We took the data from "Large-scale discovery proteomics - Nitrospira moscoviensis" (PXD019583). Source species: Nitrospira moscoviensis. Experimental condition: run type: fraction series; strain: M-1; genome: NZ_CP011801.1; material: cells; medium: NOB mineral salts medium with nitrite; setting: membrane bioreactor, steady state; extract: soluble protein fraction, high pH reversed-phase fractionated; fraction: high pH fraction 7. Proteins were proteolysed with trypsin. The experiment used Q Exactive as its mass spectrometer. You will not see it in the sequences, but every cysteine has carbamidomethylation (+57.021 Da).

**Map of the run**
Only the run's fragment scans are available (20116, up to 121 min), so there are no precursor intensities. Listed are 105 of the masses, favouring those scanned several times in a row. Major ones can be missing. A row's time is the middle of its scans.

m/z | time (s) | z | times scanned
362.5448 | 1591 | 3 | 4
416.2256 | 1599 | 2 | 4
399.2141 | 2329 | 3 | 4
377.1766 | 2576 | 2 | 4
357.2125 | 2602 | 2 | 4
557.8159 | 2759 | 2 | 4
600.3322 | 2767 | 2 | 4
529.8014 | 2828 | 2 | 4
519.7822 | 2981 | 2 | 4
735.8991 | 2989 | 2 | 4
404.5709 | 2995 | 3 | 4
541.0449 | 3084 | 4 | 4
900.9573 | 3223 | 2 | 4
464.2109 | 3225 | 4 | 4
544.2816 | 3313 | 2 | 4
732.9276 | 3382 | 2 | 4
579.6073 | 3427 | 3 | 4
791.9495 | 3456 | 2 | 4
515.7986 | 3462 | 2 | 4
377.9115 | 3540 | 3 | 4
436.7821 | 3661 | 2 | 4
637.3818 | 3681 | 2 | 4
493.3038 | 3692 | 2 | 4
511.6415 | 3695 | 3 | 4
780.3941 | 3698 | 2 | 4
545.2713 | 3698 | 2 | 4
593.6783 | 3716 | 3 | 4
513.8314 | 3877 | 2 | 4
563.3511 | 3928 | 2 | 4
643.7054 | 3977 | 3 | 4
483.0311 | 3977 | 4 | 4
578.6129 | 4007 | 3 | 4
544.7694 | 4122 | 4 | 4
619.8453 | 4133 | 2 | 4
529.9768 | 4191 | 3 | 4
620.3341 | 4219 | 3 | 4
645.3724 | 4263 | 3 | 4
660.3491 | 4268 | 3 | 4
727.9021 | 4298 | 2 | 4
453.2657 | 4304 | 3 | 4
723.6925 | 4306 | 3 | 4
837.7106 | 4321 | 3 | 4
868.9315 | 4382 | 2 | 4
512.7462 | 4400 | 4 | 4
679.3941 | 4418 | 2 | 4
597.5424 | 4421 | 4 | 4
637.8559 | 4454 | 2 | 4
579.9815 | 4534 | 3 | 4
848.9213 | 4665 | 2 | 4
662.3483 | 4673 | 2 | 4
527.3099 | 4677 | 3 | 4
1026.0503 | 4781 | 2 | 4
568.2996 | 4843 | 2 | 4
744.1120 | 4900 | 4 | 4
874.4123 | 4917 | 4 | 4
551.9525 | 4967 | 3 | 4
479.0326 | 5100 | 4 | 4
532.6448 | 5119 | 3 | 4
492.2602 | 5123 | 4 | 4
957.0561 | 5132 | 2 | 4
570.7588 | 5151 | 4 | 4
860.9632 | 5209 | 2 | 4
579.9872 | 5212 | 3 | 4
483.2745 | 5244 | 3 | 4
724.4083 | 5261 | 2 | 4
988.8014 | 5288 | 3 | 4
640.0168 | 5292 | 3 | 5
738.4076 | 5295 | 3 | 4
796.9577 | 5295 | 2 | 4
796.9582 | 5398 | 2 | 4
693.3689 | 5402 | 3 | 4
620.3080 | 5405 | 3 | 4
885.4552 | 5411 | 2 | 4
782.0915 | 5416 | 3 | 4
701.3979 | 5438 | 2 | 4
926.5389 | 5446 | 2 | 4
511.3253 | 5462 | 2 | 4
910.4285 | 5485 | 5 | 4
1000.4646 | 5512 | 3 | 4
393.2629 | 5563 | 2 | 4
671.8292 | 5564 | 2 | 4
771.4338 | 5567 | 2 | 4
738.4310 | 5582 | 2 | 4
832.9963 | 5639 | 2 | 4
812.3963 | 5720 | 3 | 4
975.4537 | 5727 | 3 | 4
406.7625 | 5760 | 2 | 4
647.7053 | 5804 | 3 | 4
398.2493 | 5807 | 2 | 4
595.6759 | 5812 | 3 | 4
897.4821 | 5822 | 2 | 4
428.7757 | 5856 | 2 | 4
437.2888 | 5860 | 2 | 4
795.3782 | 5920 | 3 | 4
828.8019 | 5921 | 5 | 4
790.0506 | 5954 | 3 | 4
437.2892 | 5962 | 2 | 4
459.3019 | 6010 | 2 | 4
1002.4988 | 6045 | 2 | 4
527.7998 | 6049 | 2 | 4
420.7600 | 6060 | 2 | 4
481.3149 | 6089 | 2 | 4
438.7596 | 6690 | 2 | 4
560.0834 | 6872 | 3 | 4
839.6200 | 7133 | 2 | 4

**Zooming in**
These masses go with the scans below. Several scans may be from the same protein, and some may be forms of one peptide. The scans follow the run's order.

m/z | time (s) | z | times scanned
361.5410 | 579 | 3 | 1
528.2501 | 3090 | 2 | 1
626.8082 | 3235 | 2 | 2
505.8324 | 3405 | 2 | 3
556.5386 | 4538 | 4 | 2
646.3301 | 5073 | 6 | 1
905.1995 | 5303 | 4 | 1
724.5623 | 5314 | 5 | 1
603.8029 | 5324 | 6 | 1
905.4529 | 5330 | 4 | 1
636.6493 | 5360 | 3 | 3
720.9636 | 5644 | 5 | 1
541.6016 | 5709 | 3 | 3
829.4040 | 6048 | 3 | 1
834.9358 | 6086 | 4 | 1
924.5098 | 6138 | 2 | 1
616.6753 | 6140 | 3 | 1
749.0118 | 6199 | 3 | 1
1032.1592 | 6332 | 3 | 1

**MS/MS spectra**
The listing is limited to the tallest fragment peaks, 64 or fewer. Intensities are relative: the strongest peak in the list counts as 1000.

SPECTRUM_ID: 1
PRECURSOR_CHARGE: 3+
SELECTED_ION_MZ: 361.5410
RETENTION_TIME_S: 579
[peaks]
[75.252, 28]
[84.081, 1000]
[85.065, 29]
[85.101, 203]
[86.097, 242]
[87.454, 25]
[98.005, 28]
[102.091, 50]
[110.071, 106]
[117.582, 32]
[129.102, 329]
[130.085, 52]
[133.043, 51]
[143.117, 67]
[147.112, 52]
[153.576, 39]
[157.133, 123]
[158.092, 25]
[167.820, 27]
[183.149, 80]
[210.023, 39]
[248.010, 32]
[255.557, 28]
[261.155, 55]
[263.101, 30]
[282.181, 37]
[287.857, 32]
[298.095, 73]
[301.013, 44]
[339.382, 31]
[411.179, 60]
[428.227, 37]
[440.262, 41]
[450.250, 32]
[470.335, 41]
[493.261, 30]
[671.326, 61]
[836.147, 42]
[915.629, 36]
Fragment matches: 147.11: y(1), 261.16: y(2), 671.33: y(5), 428.23: y(7) 2+, 129.10: y(1)-H2O, 130.09: y(1)-NH3, 282.18: b(3)-NH3, 84.08: Imm-K-NH3, 86.10: Imm-L/I, 110.07: Imm-H, 133.04: Imm-C(cam)
Assignment: KVALCHINK
Confidence: confident
Protein: YokE-like PH domain-containing protein (NITMOv2_0928, A0A0K2G9U2)

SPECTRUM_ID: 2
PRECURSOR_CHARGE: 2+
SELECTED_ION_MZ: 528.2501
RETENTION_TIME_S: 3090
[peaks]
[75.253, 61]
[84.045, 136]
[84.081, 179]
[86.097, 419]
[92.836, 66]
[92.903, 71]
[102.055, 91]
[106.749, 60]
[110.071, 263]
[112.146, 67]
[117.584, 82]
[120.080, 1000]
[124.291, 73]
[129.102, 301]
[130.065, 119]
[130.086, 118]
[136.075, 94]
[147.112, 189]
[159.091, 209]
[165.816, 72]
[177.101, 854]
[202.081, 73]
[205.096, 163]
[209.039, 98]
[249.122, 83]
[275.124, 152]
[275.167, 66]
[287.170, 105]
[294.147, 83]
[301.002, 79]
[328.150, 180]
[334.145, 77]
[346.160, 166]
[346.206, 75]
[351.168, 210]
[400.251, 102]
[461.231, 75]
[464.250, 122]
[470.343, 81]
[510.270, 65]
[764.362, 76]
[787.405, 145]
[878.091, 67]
Fragment matches: 147.11: y(1), 294.15: y(2), 351.17: y(3), 464.25: y(4), 205.10: b(2), 129.10: y(1)-H2O, 130.09: y(1)-NH3, 287.17: y(3)-CH4SO, 334.15: y(3)-NH3, 400.25: y(4)-CH4SO, 787.41: y(7)-CH4SO, 177.10: a(2), 202.08: SN internal, 84.08: Imm-K-NH3, 86.10: Imm-L/I, 120.08: Imm-F, 159.09: Imm-W
Assignment: GFSNWIGM(+15.99)K
Confidence: confident
Protein: EfeO-type cupredoxin-like domain-containing protein (NITMOv2_4116, A0A0K2GHR1)

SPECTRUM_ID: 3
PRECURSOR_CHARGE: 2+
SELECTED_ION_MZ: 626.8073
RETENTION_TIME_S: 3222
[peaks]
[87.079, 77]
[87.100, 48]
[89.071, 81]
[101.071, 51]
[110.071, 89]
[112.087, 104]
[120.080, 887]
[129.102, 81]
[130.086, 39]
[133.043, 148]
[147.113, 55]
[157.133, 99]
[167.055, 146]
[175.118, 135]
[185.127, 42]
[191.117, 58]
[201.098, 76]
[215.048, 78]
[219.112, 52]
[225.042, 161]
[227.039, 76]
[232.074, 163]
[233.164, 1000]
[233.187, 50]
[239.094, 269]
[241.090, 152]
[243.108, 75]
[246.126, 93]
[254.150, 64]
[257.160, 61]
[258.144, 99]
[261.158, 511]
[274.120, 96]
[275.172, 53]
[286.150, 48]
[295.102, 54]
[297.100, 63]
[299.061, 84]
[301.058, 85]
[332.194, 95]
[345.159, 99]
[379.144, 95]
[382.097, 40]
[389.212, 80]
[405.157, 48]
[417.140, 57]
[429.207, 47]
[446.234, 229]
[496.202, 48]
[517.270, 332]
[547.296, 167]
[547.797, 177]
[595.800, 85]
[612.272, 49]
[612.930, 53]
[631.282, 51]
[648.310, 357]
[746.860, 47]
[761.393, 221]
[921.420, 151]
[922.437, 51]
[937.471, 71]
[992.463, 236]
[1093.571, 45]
Fragment matches: 147.11: y(1), 275.17: y(2), 389.21: y(3), 446.23: y(4), 517.27: y(5), 648.31: y(6), 761.39: y(7), 921.42: y(8), 992.46: y(9), 261.16: b(2), 332.19: b(3), 129.10: y(1)-H2O, 130.09: y(1)-NH3, 257.16: y(2)-H2O, 258.14: y(2)-NH3, 429.21: y(4)-NH3, 631.28: y(6)-NH3, 233.16: a(2), 191.12: FA-CO internal, 219.11: FA internal, 232.07: AC internal, 243.11: NQ internal, 246.13: CL-CO internal, 274.12: CL internal, 345.16: ACL internal, 379.14: FAC internal, 405.16: CLM internal, 101.07: Imm-Q, 120.08: Imm-F, 133.04: Imm-C(cam)
Assignment: LFACLMAGNQK
Confidence: confident
Protein: Nitroreductase (NITMOv2_0027, A0A0K2G684)

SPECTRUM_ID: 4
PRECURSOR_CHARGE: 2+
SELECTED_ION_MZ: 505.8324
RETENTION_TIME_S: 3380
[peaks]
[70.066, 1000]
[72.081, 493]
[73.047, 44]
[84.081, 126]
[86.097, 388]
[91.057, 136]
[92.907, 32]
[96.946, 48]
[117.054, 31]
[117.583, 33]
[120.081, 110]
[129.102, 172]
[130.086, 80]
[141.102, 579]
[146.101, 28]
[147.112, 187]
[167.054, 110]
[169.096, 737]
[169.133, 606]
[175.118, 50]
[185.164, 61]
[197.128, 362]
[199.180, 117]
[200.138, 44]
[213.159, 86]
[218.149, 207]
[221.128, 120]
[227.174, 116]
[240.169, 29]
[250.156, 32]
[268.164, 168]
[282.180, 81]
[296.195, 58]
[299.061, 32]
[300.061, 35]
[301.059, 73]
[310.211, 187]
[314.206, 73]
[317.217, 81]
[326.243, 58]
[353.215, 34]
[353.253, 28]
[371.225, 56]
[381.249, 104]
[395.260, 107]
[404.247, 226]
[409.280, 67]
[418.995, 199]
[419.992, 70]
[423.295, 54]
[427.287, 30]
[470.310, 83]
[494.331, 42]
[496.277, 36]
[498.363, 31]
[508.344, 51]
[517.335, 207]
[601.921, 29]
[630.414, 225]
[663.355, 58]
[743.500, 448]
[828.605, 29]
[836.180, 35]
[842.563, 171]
Fragment matches: 147.11: y(1), 218.15: y(2), 317.22: y(3), 404.25: y(4), 517.34: y(5), 630.41: y(6), 743.50: y(7), 842.56: y(8), 470.31: y(9) 2+, 169.10: b(2), 268.16: b(3), 381.25: b(4), 494.33: b(5), 129.10: y(1)-H2O, 130.09: y(1)-NH3, 200.14: y(2)-H2O, 250.16: b(3)-H2O, 141.10: a(2), 240.17: a(3), 353.25: a(4), 169.13: PV-CO internal, 185.16: VL-CO internal, 197.13: PV internal, 199.18: LL-CO internal, 213.16: VL internal, 227.17: LL internal, 296.20: LLS-H2O internal, 310.21: PVL internal, 314.21: LLS internal, 326.24: VLL internal, 371.23: LSVA internal, 423.30: PVLL internal, 427.29: LLLS internal, 70.07: Imm-P, 72.08: Imm-V, 84.08: Imm-K-NH3, 86.10: Imm-L/I
Assignment: APVLLLSVAK
Confidence: confident
Protein: Nitroreductase (NITMOv2_0027, A0A0K2G684)

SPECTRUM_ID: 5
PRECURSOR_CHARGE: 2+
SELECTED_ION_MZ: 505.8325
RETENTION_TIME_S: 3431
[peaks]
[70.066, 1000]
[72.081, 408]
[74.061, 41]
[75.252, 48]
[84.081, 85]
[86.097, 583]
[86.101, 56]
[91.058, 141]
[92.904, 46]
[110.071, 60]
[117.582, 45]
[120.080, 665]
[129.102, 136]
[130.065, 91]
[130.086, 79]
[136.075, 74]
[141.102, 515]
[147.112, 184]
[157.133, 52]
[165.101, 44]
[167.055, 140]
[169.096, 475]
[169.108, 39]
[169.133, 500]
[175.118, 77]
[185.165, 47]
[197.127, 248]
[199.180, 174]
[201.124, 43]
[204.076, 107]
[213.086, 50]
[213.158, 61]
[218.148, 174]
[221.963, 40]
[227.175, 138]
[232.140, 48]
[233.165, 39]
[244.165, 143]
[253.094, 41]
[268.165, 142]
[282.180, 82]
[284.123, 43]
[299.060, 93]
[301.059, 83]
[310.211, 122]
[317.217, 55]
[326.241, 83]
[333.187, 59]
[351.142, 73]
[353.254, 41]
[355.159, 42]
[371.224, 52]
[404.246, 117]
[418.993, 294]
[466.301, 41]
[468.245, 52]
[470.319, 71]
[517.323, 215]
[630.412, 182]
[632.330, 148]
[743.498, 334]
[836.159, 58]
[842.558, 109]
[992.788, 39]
The same precursor as scan 4. The peaks in common include that scan's y(2), y(3), y(4), y(5), y(6), y(7), y(8) and y(9) 2+.
Fragment matches: 147.11: y(1), 218.15: y(2), 317.22: y(3), 404.25: y(4), 517.32: y(5), 630.41: y(6), 743.50: y(7), 842.56: y(8), 470.32: y(9) 2+, 169.10: b(2), 268.17: b(3), 129.10: y(1)-H2O, 130.09: y(1)-NH3, 201.12: y(2)-NH3, 141.10: a(2), 169.13: PV-CO internal, 185.17: VL-CO internal, 197.13: PV internal, 199.18: LL-CO internal, 213.16: VL internal, 227.18: LL internal, 310.21: PVL internal, 326.24: VLL internal, 371.22: LSVA internal, 70.07: Imm-P, 72.08: Imm-V, 84.08: Imm-K-NH3, 86.10: Imm-L/I
Assignment: APVLLLSVAK
Confidence: confident
Protein: Nitroreductase (NITMOv2_0027, A0A0K2G684)

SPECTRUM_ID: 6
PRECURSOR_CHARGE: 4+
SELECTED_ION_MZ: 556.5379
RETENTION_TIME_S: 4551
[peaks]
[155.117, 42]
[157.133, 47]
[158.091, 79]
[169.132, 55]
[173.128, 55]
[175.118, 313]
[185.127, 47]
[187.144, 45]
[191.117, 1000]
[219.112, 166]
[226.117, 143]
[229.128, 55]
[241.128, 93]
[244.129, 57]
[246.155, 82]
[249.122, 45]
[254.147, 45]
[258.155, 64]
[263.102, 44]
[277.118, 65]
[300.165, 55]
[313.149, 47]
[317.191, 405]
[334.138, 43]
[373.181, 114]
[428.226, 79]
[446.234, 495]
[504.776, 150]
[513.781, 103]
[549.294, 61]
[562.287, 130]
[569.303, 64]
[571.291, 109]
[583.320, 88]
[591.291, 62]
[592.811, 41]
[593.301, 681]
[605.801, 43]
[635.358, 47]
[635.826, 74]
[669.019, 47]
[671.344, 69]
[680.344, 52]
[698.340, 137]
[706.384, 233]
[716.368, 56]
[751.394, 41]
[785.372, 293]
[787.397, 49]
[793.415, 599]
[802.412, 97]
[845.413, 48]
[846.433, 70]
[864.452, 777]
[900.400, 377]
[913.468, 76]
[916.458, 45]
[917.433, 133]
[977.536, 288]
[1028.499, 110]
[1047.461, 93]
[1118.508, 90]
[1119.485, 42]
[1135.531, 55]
Fragment matches: 175.12: y(1), 246.16: y(2), 317.19: y(3), 446.23: y(4), 593.30: y(5), 706.38: y(6), 793.42: y(7), 864.45: y(8), 977.54: y(9), 669.02: y(18) 3+, 219.11: b(2), 334.14: b(3), 591.29: b(5), 1118.51: b(10), 680.34: b(12) 2+, 158.09: y(1)-NH3, 229.13: y(2)-NH3, 300.17: y(3)-NH3, 428.23: y(4)-H2O, 671.34: b(12)-H2O 2+, 191.12: a(2), 157.13: LA-CO internal, 185.13: LA internal, 244.13: DK internal, 249.12: FE-CO internal, 258.16: TR internal, 263.10: FD internal, 277.12: FE internal, 373.18: DTR internal
Assignment: AFDTRPVESDKLASLFEAAR
Confidence: confident
Protein: Nitroreductase (NITMOv2_0027, A0A0K2G684)

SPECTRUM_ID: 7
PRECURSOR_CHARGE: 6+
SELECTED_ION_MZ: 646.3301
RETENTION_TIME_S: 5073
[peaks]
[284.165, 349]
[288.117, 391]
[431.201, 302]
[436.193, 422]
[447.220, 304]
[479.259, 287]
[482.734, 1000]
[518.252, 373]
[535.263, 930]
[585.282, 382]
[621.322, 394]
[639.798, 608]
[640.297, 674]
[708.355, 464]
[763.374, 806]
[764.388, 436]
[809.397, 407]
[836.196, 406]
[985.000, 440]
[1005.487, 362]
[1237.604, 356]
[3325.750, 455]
Fragment matches: 985.00: y(18) 2+, 447.22: b(8) 2+, 482.73: b(9) 2+, 518.25: b(10) 2+, 639.80: b(12) 2+, 763.37: y(13)-H2O 2+, 640.30: b(12) 2+ iso1
Assignment: HAYHDVGLAAENLVLQATALGLASHQM(+15.99)AGYHVDKVR selected as M+1
Confidence: possible
Protein: Nitroreductase (NITMOv2_0027, A0A0K2G684), if the peptide is right

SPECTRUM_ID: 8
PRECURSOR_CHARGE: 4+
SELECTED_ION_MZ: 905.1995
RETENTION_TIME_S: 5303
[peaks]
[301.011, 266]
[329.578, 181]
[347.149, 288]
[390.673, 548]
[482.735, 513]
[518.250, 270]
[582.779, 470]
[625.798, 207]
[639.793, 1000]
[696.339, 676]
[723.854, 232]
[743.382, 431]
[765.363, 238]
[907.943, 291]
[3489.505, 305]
Fragment matches: 765.36: y(14) 2+, 907.94: y(17) 2+, 390.67: b(7) 2+, 482.74: b(9) 2+, 518.25: b(10) 2+, 582.78: b(11) 2+, 639.79: b(12) 2+, 696.34: b(13) 2+
Assignment: HAYHDVGLAAENLVLQATALGLASHQM(+15.99)AGYHVDK selected as M+1
Confidence: possible
Protein: Nitroreductase (NITMOv2_0027, A0A0K2G684), if the peptide is right

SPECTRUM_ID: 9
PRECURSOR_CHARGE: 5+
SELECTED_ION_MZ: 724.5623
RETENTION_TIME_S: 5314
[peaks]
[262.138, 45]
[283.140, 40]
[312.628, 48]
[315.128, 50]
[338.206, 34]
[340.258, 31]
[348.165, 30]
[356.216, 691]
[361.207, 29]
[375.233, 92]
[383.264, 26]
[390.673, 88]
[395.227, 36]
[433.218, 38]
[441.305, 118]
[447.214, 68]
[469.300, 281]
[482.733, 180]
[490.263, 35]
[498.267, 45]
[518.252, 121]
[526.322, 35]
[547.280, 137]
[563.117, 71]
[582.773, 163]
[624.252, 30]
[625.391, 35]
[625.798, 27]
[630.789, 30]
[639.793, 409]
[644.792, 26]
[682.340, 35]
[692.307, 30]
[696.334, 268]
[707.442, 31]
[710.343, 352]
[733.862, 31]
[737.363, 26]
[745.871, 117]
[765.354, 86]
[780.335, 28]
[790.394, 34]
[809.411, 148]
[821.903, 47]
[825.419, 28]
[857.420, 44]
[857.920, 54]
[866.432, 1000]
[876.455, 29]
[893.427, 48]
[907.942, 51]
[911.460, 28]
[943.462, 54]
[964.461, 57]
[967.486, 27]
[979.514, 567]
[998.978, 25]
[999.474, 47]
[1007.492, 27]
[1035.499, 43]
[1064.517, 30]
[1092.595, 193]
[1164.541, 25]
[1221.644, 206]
Fragment matches: 262.14: y(2), 361.21: y(3), 498.27: y(4), 644.79: y(11) 2+, 765.35: y(14) 2+, 821.90: y(15) 2+, 857.42: y(16) 2+, 907.94: y(17) 2+, 943.46: y(18) 2+, 1007.49: y(19) 2+, 624.25: b(5), 312.63: b(5) 2+, 780.34: b(7), 390.67: b(7) 2+, 893.43: b(8), 447.21: b(8) 2+, 964.46: b(9), 482.73: b(9) 2+, 1035.50: b(10), 518.25: b(10) 2+, 1164.54: b(11), 582.77: b(11) 2+, 639.79: b(12) 2+, 696.33: b(13) 2+, 745.87: b(14) 2+, 866.43: b(16) 2+, 825.42: y(16)-CH4SO 2+, 911.46: y(18)-CH4SO 2+, 998.98: y(19)-NH3 2+, 630.79: b(12)-H2O 2+, 737.36: b(14)-NH3 2+, 857.92: b(16)-NH3 2+, 315.13: AEN internal, 999.47: y(19)-NH3 2+ iso1
Assignment: HAYHDVGLAAENLVLQATALGLASHQM(+15.99)AGYHVDK selected as M+2
Confidence: confident
Protein: Nitroreductase (NITMOv2_0027, A0A0K2G684)

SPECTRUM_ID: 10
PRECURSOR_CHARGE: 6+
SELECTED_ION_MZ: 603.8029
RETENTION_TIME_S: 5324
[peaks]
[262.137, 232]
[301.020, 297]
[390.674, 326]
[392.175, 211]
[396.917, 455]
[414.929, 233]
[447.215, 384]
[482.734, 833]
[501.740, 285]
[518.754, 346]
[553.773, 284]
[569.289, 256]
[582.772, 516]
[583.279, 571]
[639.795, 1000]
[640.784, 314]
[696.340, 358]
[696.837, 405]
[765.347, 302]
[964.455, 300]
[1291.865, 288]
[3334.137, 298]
Fragment matches: 262.14: y(2), 765.35: y(14) 2+, 390.67: b(7) 2+, 447.22: b(8) 2+, 964.46: b(9), 482.73: b(9) 2+, 582.77: b(11) 2+, 639.80: b(12) 2+, 696.34: b(13) 2+, 583.28: b(11) 2+ iso1, 696.84: b(13) 2+ iso1
Assignment: HAYHDVGLAAENLVLQATALGLASHQM(+15.99)AGYHVDK selected as M+1
Confidence: possible
Protein: Nitroreductase (NITMOv2_0027, A0A0K2G684), if the peptide is right

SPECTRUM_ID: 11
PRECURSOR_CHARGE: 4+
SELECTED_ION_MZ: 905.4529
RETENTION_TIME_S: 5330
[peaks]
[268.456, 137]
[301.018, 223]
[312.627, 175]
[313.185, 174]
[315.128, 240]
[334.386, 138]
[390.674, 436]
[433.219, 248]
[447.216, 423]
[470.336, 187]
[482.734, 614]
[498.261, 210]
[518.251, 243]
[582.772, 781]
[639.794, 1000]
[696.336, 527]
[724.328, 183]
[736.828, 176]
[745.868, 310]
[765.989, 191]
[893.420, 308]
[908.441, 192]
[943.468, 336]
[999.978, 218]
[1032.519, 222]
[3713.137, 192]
Fragment matches: 498.26: y(4), 943.47: y(18) 2+, 312.63: b(5) 2+, 390.67: b(7) 2+, 893.42: b(8), 447.22: b(8) 2+, 482.73: b(9) 2+, 518.25: b(10) 2+, 582.77: b(11) 2+, 639.79: b(12) 2+, 696.34: b(13) 2+, 745.87: b(14) 2+, 313.19: LQA internal, 315.13: AEN internal
Assignment: HAYHDVGLAAENLVLQATALGLASHQM(+15.99)AGYHVDK selected as M+2
Confidence: probable
Protein: Nitroreductase (NITMOv2_0027, A0A0K2G684)

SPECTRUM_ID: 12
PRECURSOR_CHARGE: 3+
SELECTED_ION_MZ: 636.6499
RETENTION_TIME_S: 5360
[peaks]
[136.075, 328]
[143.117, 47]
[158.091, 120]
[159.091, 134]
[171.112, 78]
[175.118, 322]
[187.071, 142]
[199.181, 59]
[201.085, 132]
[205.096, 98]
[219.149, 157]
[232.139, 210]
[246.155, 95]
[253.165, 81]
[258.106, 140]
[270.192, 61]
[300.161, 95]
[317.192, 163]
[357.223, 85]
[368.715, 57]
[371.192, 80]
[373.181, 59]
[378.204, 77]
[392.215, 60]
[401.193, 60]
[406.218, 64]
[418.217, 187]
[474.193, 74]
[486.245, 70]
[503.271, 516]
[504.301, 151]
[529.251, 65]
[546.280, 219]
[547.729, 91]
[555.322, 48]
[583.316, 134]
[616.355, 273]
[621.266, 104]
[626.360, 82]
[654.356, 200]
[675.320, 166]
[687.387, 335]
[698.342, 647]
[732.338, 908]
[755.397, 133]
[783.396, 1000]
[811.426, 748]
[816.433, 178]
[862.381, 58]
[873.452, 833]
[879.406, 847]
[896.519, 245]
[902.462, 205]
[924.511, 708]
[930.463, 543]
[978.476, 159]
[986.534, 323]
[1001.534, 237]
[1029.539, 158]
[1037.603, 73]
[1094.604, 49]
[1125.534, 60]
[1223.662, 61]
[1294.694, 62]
Fragment matches: 175.12: y(1), 232.14: y(2), 418.22: y(3), 546.28: y(4), 675.32: y(5), 732.34: y(6), 879.41: y(7), 978.48: y(8), 1125.53: y(9), 373.18: b(3), 583.32: b(5), 654.36: b(6), 783.40: b(7), 930.46: b(8), 1029.54: b(9), 158.09: y(1)-NH3, 401.19: y(3)-NH3, 529.25: y(4)-NH3, 862.38: y(7)-NH3, 555.32: a(5), 626.36: a(6), 755.40: a(7), 902.46: a(8), 1001.53: a(9), 187.07: GE internal, 201.09: AE internal, 205.10: FG internal, 258.11: EQ internal, 159.09: Imm-W
Assignment: ERSPIAEFVFGEQWGR
Confidence: confident
Protein: Nitroreductase (NITMOv2_0027, A0A0K2G684)
Likely interfering peptide: VTRPEDLIIGEAIWAAR (3+, m/z 637.35): 246.16: y(2), 317.19: y(3), 357.22: b(3), 503.27: y(4), 616.36: y(5), 687.39: y(6), 698.34: b(6), 811.43: b(7), 816.43: y(7), 873.45: y(8), 924.51: b(8), 986.53: y(9), 1223.66: b(11), 1294.69: b(12)

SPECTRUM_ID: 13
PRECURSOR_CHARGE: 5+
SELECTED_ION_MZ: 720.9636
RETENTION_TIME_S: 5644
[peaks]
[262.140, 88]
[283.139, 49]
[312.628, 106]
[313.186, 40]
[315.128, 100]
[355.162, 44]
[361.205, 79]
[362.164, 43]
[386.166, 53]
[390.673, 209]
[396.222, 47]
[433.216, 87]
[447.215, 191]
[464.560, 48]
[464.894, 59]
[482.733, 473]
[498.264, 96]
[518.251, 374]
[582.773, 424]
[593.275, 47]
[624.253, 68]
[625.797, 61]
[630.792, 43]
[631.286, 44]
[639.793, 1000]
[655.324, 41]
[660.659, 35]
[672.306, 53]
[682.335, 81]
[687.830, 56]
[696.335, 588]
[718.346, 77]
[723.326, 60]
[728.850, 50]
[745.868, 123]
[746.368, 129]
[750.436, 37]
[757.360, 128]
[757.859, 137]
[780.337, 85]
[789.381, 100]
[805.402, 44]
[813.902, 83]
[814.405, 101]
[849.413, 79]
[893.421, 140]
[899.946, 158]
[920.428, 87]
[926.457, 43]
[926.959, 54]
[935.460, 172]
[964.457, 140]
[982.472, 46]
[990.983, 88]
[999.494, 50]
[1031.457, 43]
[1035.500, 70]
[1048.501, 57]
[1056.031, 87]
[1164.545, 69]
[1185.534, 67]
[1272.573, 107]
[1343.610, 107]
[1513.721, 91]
Fragment matches: 262.14: y(2), 361.21: y(3), 498.26: y(4), 718.35: y(6), 789.38: y(7), 920.43: y(8), 1185.53: y(10), 593.28: y(10) 2+, 1272.57: y(11), 1343.61: y(12), 672.31: y(12) 2+, 728.85: y(13) 2+, 1513.72: y(14), 757.36: y(14) 2+, 813.90: y(15) 2+, 849.41: y(16) 2+, 899.95: y(17) 2+, 935.46: y(18) 2+, 999.49: y(19) 2+, 1056.03: y(20) 2+, 624.25: b(5), 312.63: b(5) 2+, 723.33: b(6), 362.16: b(6) 2+, 780.34: b(7), 390.67: b(7) 2+, 893.42: b(8), 447.22: b(8) 2+, 964.46: b(9), 482.73: b(9) 2+, 1035.50: b(10), 518.25: b(10) 2+, 1164.55: b(11), 582.77: b(11) 2+, 639.79: b(12) 2+, 696.34: b(13) 2+, 464.56: b(13) 3+, 745.87: b(14) 2+, 1031.46: y(9)-NH3, 926.46: y(18)-H2O 2+, 926.96: y(18)-NH3 2+, 990.98: y(19)-NH3 2+, 630.79: b(12)-H2O 2+, 631.29: b(12)-NH3 2+, 687.83: b(13)-NH3 2+, 313.19: LQA internal, 315.13: AEN internal, 386.17: AAEN internal, 464.89: b(13) 3+ iso1, 746.37: b(14) 2+ iso1, 757.86: y(14) 2+ iso1, 814.41: y(15) 2+ iso1
Assignment: HAYHDVGLAAENLVLQATALGLASHQMAGYHVDK
Confidence: confident
Protein: Nitroreductase (NITMOv2_0027, A0A0K2G684)

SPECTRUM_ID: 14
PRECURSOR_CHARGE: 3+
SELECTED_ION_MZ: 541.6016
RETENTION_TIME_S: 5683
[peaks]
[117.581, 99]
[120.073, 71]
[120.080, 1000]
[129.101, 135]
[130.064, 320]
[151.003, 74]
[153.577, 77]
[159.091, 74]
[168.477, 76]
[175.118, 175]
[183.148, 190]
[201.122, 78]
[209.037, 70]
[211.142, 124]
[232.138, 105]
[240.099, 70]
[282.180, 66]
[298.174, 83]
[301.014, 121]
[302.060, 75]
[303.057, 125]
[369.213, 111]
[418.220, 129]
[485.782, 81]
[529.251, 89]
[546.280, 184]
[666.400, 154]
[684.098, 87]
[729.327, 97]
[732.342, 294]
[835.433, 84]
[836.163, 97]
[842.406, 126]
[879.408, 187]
Relative to scan 12, this peptide measures about 285.14 Da lighter. The peaks in common include scan 12's y(1), y(2), y(3), y(4), y(6) and y(7). Shifted by that mass: scan 12's b(5) to 298.17 (b(3) here), b(6) to 369.21 (b(4) here).
Fragment matches: 175.12: y(1), 232.14: y(2), 418.22: y(3), 546.28: y(4), 732.34: y(6), 879.41: y(7), 298.17: b(3), 369.21: b(4), 529.25: y(4)-NH3, 183.15: PI-CO internal, 211.14: PI internal, 282.18: PIA internal, 120.08: Imm-F, 159.09: Imm-W
Assignment: SPIAEFVFGEQWGR
Confidence: confident
Protein: Nitroreductase (NITMOv2_0027, A0A0K2G684)

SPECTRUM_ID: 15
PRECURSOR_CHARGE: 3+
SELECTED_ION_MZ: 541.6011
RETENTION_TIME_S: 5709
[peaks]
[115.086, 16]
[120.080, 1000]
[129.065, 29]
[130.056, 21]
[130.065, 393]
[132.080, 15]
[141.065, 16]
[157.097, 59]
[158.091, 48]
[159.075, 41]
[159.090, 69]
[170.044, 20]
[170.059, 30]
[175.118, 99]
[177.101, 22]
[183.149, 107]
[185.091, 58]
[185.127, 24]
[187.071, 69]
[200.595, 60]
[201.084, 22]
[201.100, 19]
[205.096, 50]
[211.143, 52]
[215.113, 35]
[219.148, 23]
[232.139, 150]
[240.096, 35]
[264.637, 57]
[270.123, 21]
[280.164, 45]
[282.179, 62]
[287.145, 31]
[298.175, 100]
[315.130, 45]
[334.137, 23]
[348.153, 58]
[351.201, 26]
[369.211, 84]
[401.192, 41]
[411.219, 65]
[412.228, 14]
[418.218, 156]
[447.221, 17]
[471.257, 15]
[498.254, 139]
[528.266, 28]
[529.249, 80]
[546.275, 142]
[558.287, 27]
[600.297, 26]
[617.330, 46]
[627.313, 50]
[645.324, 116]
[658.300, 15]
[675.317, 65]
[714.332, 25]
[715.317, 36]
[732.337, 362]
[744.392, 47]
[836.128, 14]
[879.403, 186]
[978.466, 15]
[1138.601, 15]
Same precursor as scan 14 and at about the same time. The peaks in common include scan 14's b(3), b(4), y(1), y(2), y(3), y(4), y(6) and y(7).
Fragment matches: 175.12: y(1), 232.14: y(2), 418.22: y(3), 546.28: y(4), 675.32: y(5), 732.34: y(6), 879.40: y(7), 978.47: y(8), 185.09: b(2), 298.18: b(3), 369.21: b(4), 498.25: b(5), 645.32: b(6), 744.39: b(7), 158.09: y(1)-NH3, 215.11: y(2)-NH3, 401.19: y(3)-NH3, 201.10: y(3)-NH3 2+, 528.27: y(4)-H2O, 529.25: y(4)-NH3, 714.33: y(6)-H2O, 715.32: y(6)-NH3, 280.16: b(3)-H2O, 351.20: b(4)-H2O, 627.31: b(6)-H2O, 157.10: a(2), 617.33: a(6), 159.08: GE-CO internal, 177.10: FG-CO internal, 183.15: PI-CO internal, 185.13: IA internal, 187.07: GE internal, 201.08: AE internal, 205.10: FG internal, 211.14: PI internal, 282.18: PIA internal, 315.13: GEQ internal, 334.14: FGE internal, 348.15: AEF internal, 411.22: PIAE internal, 447.22: AEFV internal, 558.29: PIAEF internal, 120.08: Imm-F, 159.09: Imm-W
Assignment: SPIAEFVFGEQWGR
Confidence: confident
Protein: Nitroreductase (NITMOv2_0027, A0A0K2G684)

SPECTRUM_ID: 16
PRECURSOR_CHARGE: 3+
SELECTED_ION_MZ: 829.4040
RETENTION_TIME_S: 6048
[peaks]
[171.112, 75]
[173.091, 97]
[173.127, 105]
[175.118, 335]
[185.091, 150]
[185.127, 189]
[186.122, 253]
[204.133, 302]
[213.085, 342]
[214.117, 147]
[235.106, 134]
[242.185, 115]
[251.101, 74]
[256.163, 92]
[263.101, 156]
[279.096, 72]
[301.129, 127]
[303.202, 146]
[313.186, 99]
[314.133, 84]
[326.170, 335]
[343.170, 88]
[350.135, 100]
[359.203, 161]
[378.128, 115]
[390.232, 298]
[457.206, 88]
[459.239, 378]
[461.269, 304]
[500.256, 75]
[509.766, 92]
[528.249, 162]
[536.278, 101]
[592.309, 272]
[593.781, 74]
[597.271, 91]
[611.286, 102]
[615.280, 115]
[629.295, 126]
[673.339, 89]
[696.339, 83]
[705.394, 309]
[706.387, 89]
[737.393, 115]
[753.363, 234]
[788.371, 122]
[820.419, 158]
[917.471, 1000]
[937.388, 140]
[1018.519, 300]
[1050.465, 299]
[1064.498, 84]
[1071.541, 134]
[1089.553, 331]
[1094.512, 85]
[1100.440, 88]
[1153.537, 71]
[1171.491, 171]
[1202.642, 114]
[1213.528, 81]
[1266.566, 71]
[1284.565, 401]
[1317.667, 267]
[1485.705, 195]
Fragment matches: 204.13: y(2), 303.20: y(3), 390.23: y(4), 461.27: y(5), 592.31: y(6), 705.39: y(7), 820.42: y(8), 917.47: y(9), 459.24: y(9) 2+, 1018.52: y(10), 509.77: y(10) 2+, 1089.55: y(11), 1202.64: y(12), 1094.51: y(20) 2+, 242.19: b(2), 673.34: b(6), 788.37: b(7), 1050.47: b(9), 1213.53: b(10), 1284.57: b(11), 186.12: y(2)-H2O, 1071.54: y(11)-H2O, 536.28: y(11)-H2O 2+, 1266.57: b(11)-H2O, 173.09: AT internal, 185.09: PD-CO internal, 185.13: AI internal, 213.09: PD internal, 235.11: YA internal, 251.10: DY-CO internal, 256.16: AIA internal, 263.10: DF internal, 279.10: DY internal, 301.13: GGW internal, 314.13: TPD internal, 326.17: PDL internal, 350.14: DYA internal, 378.13: DFD internal, 457.21: PDLM internal, 528.25: PDLMA internal, 615.28: PDLMAS internal
Assignment: IKGGWMDFDYAIATPDLMASVGK
Confidence: confident
Protein: Large ribosomal subunit protein uL1 (rplA, A0A0K2G9K8)

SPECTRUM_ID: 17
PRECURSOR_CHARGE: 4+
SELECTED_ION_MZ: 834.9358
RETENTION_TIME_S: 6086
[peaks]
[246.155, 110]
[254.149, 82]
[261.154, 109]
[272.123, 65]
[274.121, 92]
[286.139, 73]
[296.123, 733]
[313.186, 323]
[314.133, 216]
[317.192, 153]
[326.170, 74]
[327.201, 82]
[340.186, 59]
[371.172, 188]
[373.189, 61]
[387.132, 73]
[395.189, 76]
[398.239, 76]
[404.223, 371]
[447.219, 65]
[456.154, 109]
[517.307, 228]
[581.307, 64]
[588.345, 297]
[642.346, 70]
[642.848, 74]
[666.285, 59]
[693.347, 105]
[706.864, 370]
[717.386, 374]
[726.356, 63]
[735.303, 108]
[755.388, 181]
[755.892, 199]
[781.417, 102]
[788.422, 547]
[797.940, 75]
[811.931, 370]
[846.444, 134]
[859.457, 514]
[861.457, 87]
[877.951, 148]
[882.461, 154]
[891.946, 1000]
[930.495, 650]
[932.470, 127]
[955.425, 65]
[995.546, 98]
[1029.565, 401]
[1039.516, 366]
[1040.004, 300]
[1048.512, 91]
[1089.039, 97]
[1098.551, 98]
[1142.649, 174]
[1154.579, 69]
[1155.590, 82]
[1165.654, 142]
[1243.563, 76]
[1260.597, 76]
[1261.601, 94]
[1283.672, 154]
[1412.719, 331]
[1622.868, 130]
Fragment matches: 246.16: y(2), 317.19: y(3), 404.22: y(4), 517.31: y(5), 588.35: y(6), 717.39: y(7), 788.42: y(8), 859.46: y(9), 930.50: y(10), 1029.57: y(11), 1142.65: y(12), 327.20: b(3), 398.24: b(4), 1283.67: b(12), 642.35: b(12) 2+, 1412.72: b(13), 706.86: b(13) 2+, 755.39: b(14) 2+, 1622.87: b(15), 811.93: b(15) 2+, 891.95: b(16) 2+, 1048.51: b(19) 2+, 1154.58: b(21) 2+, 1040.00: b(19)-NH3 2+, 1089.04: b(20)-H2O 2+, 272.12: AAE internal, 274.12: IC internal, 296.12: PES-H2O internal, 313.19: VAAA internal, 314.13: PES internal, 326.17: VEP internal, 340.19: EPI internal, 371.17: PIC internal, 387.13: CPE internal, 642.85: b(12) 2+ iso1, 755.89: b(14) 2+ iso1
Assignment: IVNAIAAHHEQVEPICPESVLVAAAEALSAAR
Confidence: confident
Protein: Ribonuclease Y (rny, A0A0K2GHX4)

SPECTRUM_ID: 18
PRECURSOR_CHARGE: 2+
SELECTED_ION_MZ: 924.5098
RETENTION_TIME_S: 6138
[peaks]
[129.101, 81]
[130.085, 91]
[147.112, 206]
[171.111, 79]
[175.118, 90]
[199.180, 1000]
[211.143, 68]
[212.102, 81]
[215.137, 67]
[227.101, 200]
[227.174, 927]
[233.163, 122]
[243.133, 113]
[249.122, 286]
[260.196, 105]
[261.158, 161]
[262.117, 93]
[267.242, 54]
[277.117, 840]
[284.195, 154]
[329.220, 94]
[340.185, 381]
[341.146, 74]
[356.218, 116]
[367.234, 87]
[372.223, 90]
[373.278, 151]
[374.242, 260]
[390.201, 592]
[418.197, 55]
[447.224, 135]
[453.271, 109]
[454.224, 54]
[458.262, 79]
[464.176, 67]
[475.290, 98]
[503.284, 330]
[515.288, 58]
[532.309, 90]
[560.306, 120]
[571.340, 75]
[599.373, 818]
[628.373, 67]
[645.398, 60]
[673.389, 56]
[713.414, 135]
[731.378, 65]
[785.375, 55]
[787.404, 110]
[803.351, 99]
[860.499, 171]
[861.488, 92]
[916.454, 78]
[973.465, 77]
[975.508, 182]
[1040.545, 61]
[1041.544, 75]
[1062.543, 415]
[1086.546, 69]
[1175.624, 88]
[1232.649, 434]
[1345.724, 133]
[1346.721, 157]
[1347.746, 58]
Fragment matches: 147.11: y(1), 260.20: y(2), 373.28: y(3), 599.37: y(5), 713.41: y(6), 975.51: y(8), 1062.54: y(9), 1175.62: y(10), 1232.65: y(11), 1345.72: y(12), 227.17: b(2), 374.24: b(3), 503.28: b(4), 673.39: b(6), 129.10: y(1)-H2O, 130.09: y(1)-NH3, 199.18: a(2), 475.29: a(4), 645.40: a(6), 171.11: LG internal, 212.10: NP internal, 215.14: EL-CO internal, 227.10: PE internal, 233.16: IF-CO internal, 243.13: EL internal, 249.12: FE-CO internal, 261.16: IF internal, 262.12: FN internal, 277.12: FE internal, 284.20: LGL internal, 340.19: PEL internal, 341.15: NPE internal, 356.22: ELI internal, 390.20: IFE internal, 447.22: FELG internal, 453.27: PELI internal, 454.22: NPEL internal, 464.18: SDFN internal, 1346.72: y(12) iso1
Assignment: IIFELGLSDFNPELIK
Confidence: confident
Protein: Ribonuclease Y (rny, A0A0K2GHX4)

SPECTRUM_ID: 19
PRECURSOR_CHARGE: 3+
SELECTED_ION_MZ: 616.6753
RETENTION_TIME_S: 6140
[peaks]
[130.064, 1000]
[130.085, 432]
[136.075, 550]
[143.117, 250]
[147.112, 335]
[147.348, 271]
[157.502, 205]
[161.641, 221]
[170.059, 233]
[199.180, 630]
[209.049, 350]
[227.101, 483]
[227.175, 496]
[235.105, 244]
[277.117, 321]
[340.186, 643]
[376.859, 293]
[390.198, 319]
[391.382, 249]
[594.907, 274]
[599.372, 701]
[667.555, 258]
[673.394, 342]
The same neutral mass as scan 18, in a different charge state and at about the same time. Shared peaks include scan 18's b(2), b(6), y(1) and y(5).
Fragment matches: 147.11: y(1), 599.37: y(5), 227.18: b(2), 673.39: b(6), 130.09: y(1)-NH3, 199.18: a(2), 340.19: PEL internal
Assignment: IIFELGLSDFNPELIK
Confidence: probable
Protein: Ribonuclease Y (rny, A0A0K2GHX4)

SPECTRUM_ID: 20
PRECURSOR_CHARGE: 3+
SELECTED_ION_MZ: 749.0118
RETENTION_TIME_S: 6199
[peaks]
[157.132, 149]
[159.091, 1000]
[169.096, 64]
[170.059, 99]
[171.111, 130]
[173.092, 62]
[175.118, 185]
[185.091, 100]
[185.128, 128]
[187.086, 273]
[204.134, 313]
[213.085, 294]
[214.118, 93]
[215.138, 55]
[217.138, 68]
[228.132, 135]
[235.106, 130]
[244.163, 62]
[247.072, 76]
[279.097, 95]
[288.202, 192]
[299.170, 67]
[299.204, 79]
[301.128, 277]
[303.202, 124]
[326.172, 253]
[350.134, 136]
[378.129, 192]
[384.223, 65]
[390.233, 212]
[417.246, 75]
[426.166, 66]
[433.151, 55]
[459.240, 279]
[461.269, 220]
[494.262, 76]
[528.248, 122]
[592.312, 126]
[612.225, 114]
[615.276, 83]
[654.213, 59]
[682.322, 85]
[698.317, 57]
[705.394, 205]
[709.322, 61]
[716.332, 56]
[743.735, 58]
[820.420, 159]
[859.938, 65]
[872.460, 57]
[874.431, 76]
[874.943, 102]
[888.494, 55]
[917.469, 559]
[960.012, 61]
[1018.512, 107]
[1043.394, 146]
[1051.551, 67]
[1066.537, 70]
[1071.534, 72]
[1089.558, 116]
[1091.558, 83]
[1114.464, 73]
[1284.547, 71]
Relative to scan 16, the neutral mass is about 241.18 Da lighter. Shared peaks include scan 16's y(5), y(6), y(7), y(8), y(9), y(9) 2+, y(10) and y(11). Moved by the same mass: scan 16's b(11) to 1043.39 (b(9) here).
Fragment matches: 204.13: y(2), 303.20: y(3), 390.23: y(4), 461.27: y(5), 592.31: y(6), 705.39: y(7), 820.42: y(8), 917.47: y(9), 459.24: y(9) 2+, 1018.51: y(10), 1089.56: y(11), 301.13: b(3), 1043.39: b(9), 157.13: AI-CO internal, 173.09: AT internal, 185.09: PD-CO internal, 185.13: AI internal, 213.09: PD internal, 235.11: YA internal, 247.07: MD internal, 279.10: DY internal, 326.17: PDL internal, 350.13: DYA internal, 378.13: DFD internal, 426.17: FDY internal, 433.15: WMD internal, 528.25: PDLMA internal, 615.28: PDLMAS internal, 159.09: Imm-W
Assignment: GGWMDFDYAIATPDLMASVGK
Confidence: confident
Protein: Large ribosomal subunit protein uL1 (rplA, A0A0K2G9K8)

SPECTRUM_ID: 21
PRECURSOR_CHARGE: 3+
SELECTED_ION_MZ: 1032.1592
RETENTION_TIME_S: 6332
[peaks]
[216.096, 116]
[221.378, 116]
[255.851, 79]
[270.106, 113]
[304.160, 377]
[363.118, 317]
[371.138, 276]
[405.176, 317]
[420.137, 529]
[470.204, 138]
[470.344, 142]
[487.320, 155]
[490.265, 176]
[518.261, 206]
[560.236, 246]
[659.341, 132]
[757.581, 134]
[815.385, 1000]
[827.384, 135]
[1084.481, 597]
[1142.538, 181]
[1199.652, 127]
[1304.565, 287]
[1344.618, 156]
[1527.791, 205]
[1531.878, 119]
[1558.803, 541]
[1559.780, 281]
Fragment matches: 304.16: y(2), 1084.48: y(10), 1304.57: y(12), 405.18: b(4), 518.26: b(5), 815.39: b(8), 1344.62: b(13), 490.27: a(5), 270.11: PGD internal
Assignment: AEFGIPAEFDPVAM(+15.99)IAIGYPGDPADLDER selected as M+2
Confidence: possible
Protein: Nitroreductase (NITMOv2_0027, A0A0K2G684), if the peptide is right

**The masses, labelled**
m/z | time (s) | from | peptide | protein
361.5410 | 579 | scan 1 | KVALCHINK | YokE-like PH domain-containing protein (A0A0K2G9U2)
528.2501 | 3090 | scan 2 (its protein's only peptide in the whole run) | GFSNWIGM(+15.99)K | EfeO-type cupredoxin-like domain-containing protein (A0A0K2GHR1) (rests on one peptide)
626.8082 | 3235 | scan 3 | LFACLMAGNQK | Nitroreductase (A0A0K2G684)
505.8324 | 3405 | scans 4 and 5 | APVLLLSVAK | Nitroreductase (A0A0K2G684)
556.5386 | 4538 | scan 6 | AFDTRPVESDKLASLFEAAR | Nitroreductase (A0A0K2G684)
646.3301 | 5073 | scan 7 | HAYHDVGLAAENLVLQATALGLASHQM(+15.99)AGYHVDKVR selected as M+1 (uncertain) | Nitroreductase (A0A0K2G684), if the peptide is right
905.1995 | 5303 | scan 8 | HAYHDVGLAAENLVLQATALGLASHQM(+15.99)AGYHVDK selected as M+1 (uncertain) | Nitroreductase (A0A0K2G684), if the peptide is right
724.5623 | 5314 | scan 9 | HAYHDVGLAAENLVLQATALGLASHQM(+15.99)AGYHVDK selected as M+2 | Nitroreductase (A0A0K2G684)
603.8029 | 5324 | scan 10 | HAYHDVGLAAENLVLQATALGLASHQM(+15.99)AGYHVDK selected as M+1 (uncertain) | Nitroreductase (A0A0K2G684), if the peptide is right
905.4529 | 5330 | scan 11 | HAYHDVGLAAENLVLQATALGLASHQM(+15.99)AGYHVDK selected as M+2 | Nitroreductase (A0A0K2G684)
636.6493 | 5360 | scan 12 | ERSPIAEFVFGEQWGR | Nitroreductase (A0A0K2G684)
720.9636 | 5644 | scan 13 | HAYHDVGLAAENLVLQATALGLASHQMAGYHVDK | Nitroreductase (A0A0K2G684)
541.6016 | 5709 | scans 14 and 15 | SPIAEFVFGEQWGR | Nitroreductase (A0A0K2G684)
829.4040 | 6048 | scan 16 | IKGGWMDFDYAIATPDLMASVGK | rplA
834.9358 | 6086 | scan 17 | IVNAIAAHHEQVEPICPESVLVAAAEALSAAR | rny
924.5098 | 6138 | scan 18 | IIFELGLSDFNPELIK | rny
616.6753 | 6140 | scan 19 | IIFELGLSDFNPELIK | rny
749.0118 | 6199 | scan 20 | GGWMDFDYAIATPDLMASVGK | rplA
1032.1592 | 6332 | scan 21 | AEFGIPAEFDPVAM(+15.99)IAIGYPGDPADLDER selected as M+2 (uncertain) | Nitroreductase (A0A0K2G684), if the peptide is right

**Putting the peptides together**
- Scans 3, 4, 5, 6, 9, 11, 12, 13, 14 and 15: 6 peptides of Nitroreductase (NITMOv2_0027, A0A0K2G684). These scans cover residues 23-42, 69-79, 84-93, 104-137 and 178-193 of its 197 residues. Scans 7, 8, 10 and 21 may belong here too.
- Scans 16 and 20: 2 peptides of Large ribosomal subunit protein uL1 (rplA, A0A0K2G9K8). These scans cover residues 100-122 of its 230 residues.
- Scans 17, 18 and 19: 2 peptides of Ribonuclease Y (rny, A0A0K2GHX4). These scans cover residues 319-334 and 412-443 of its 533 residues.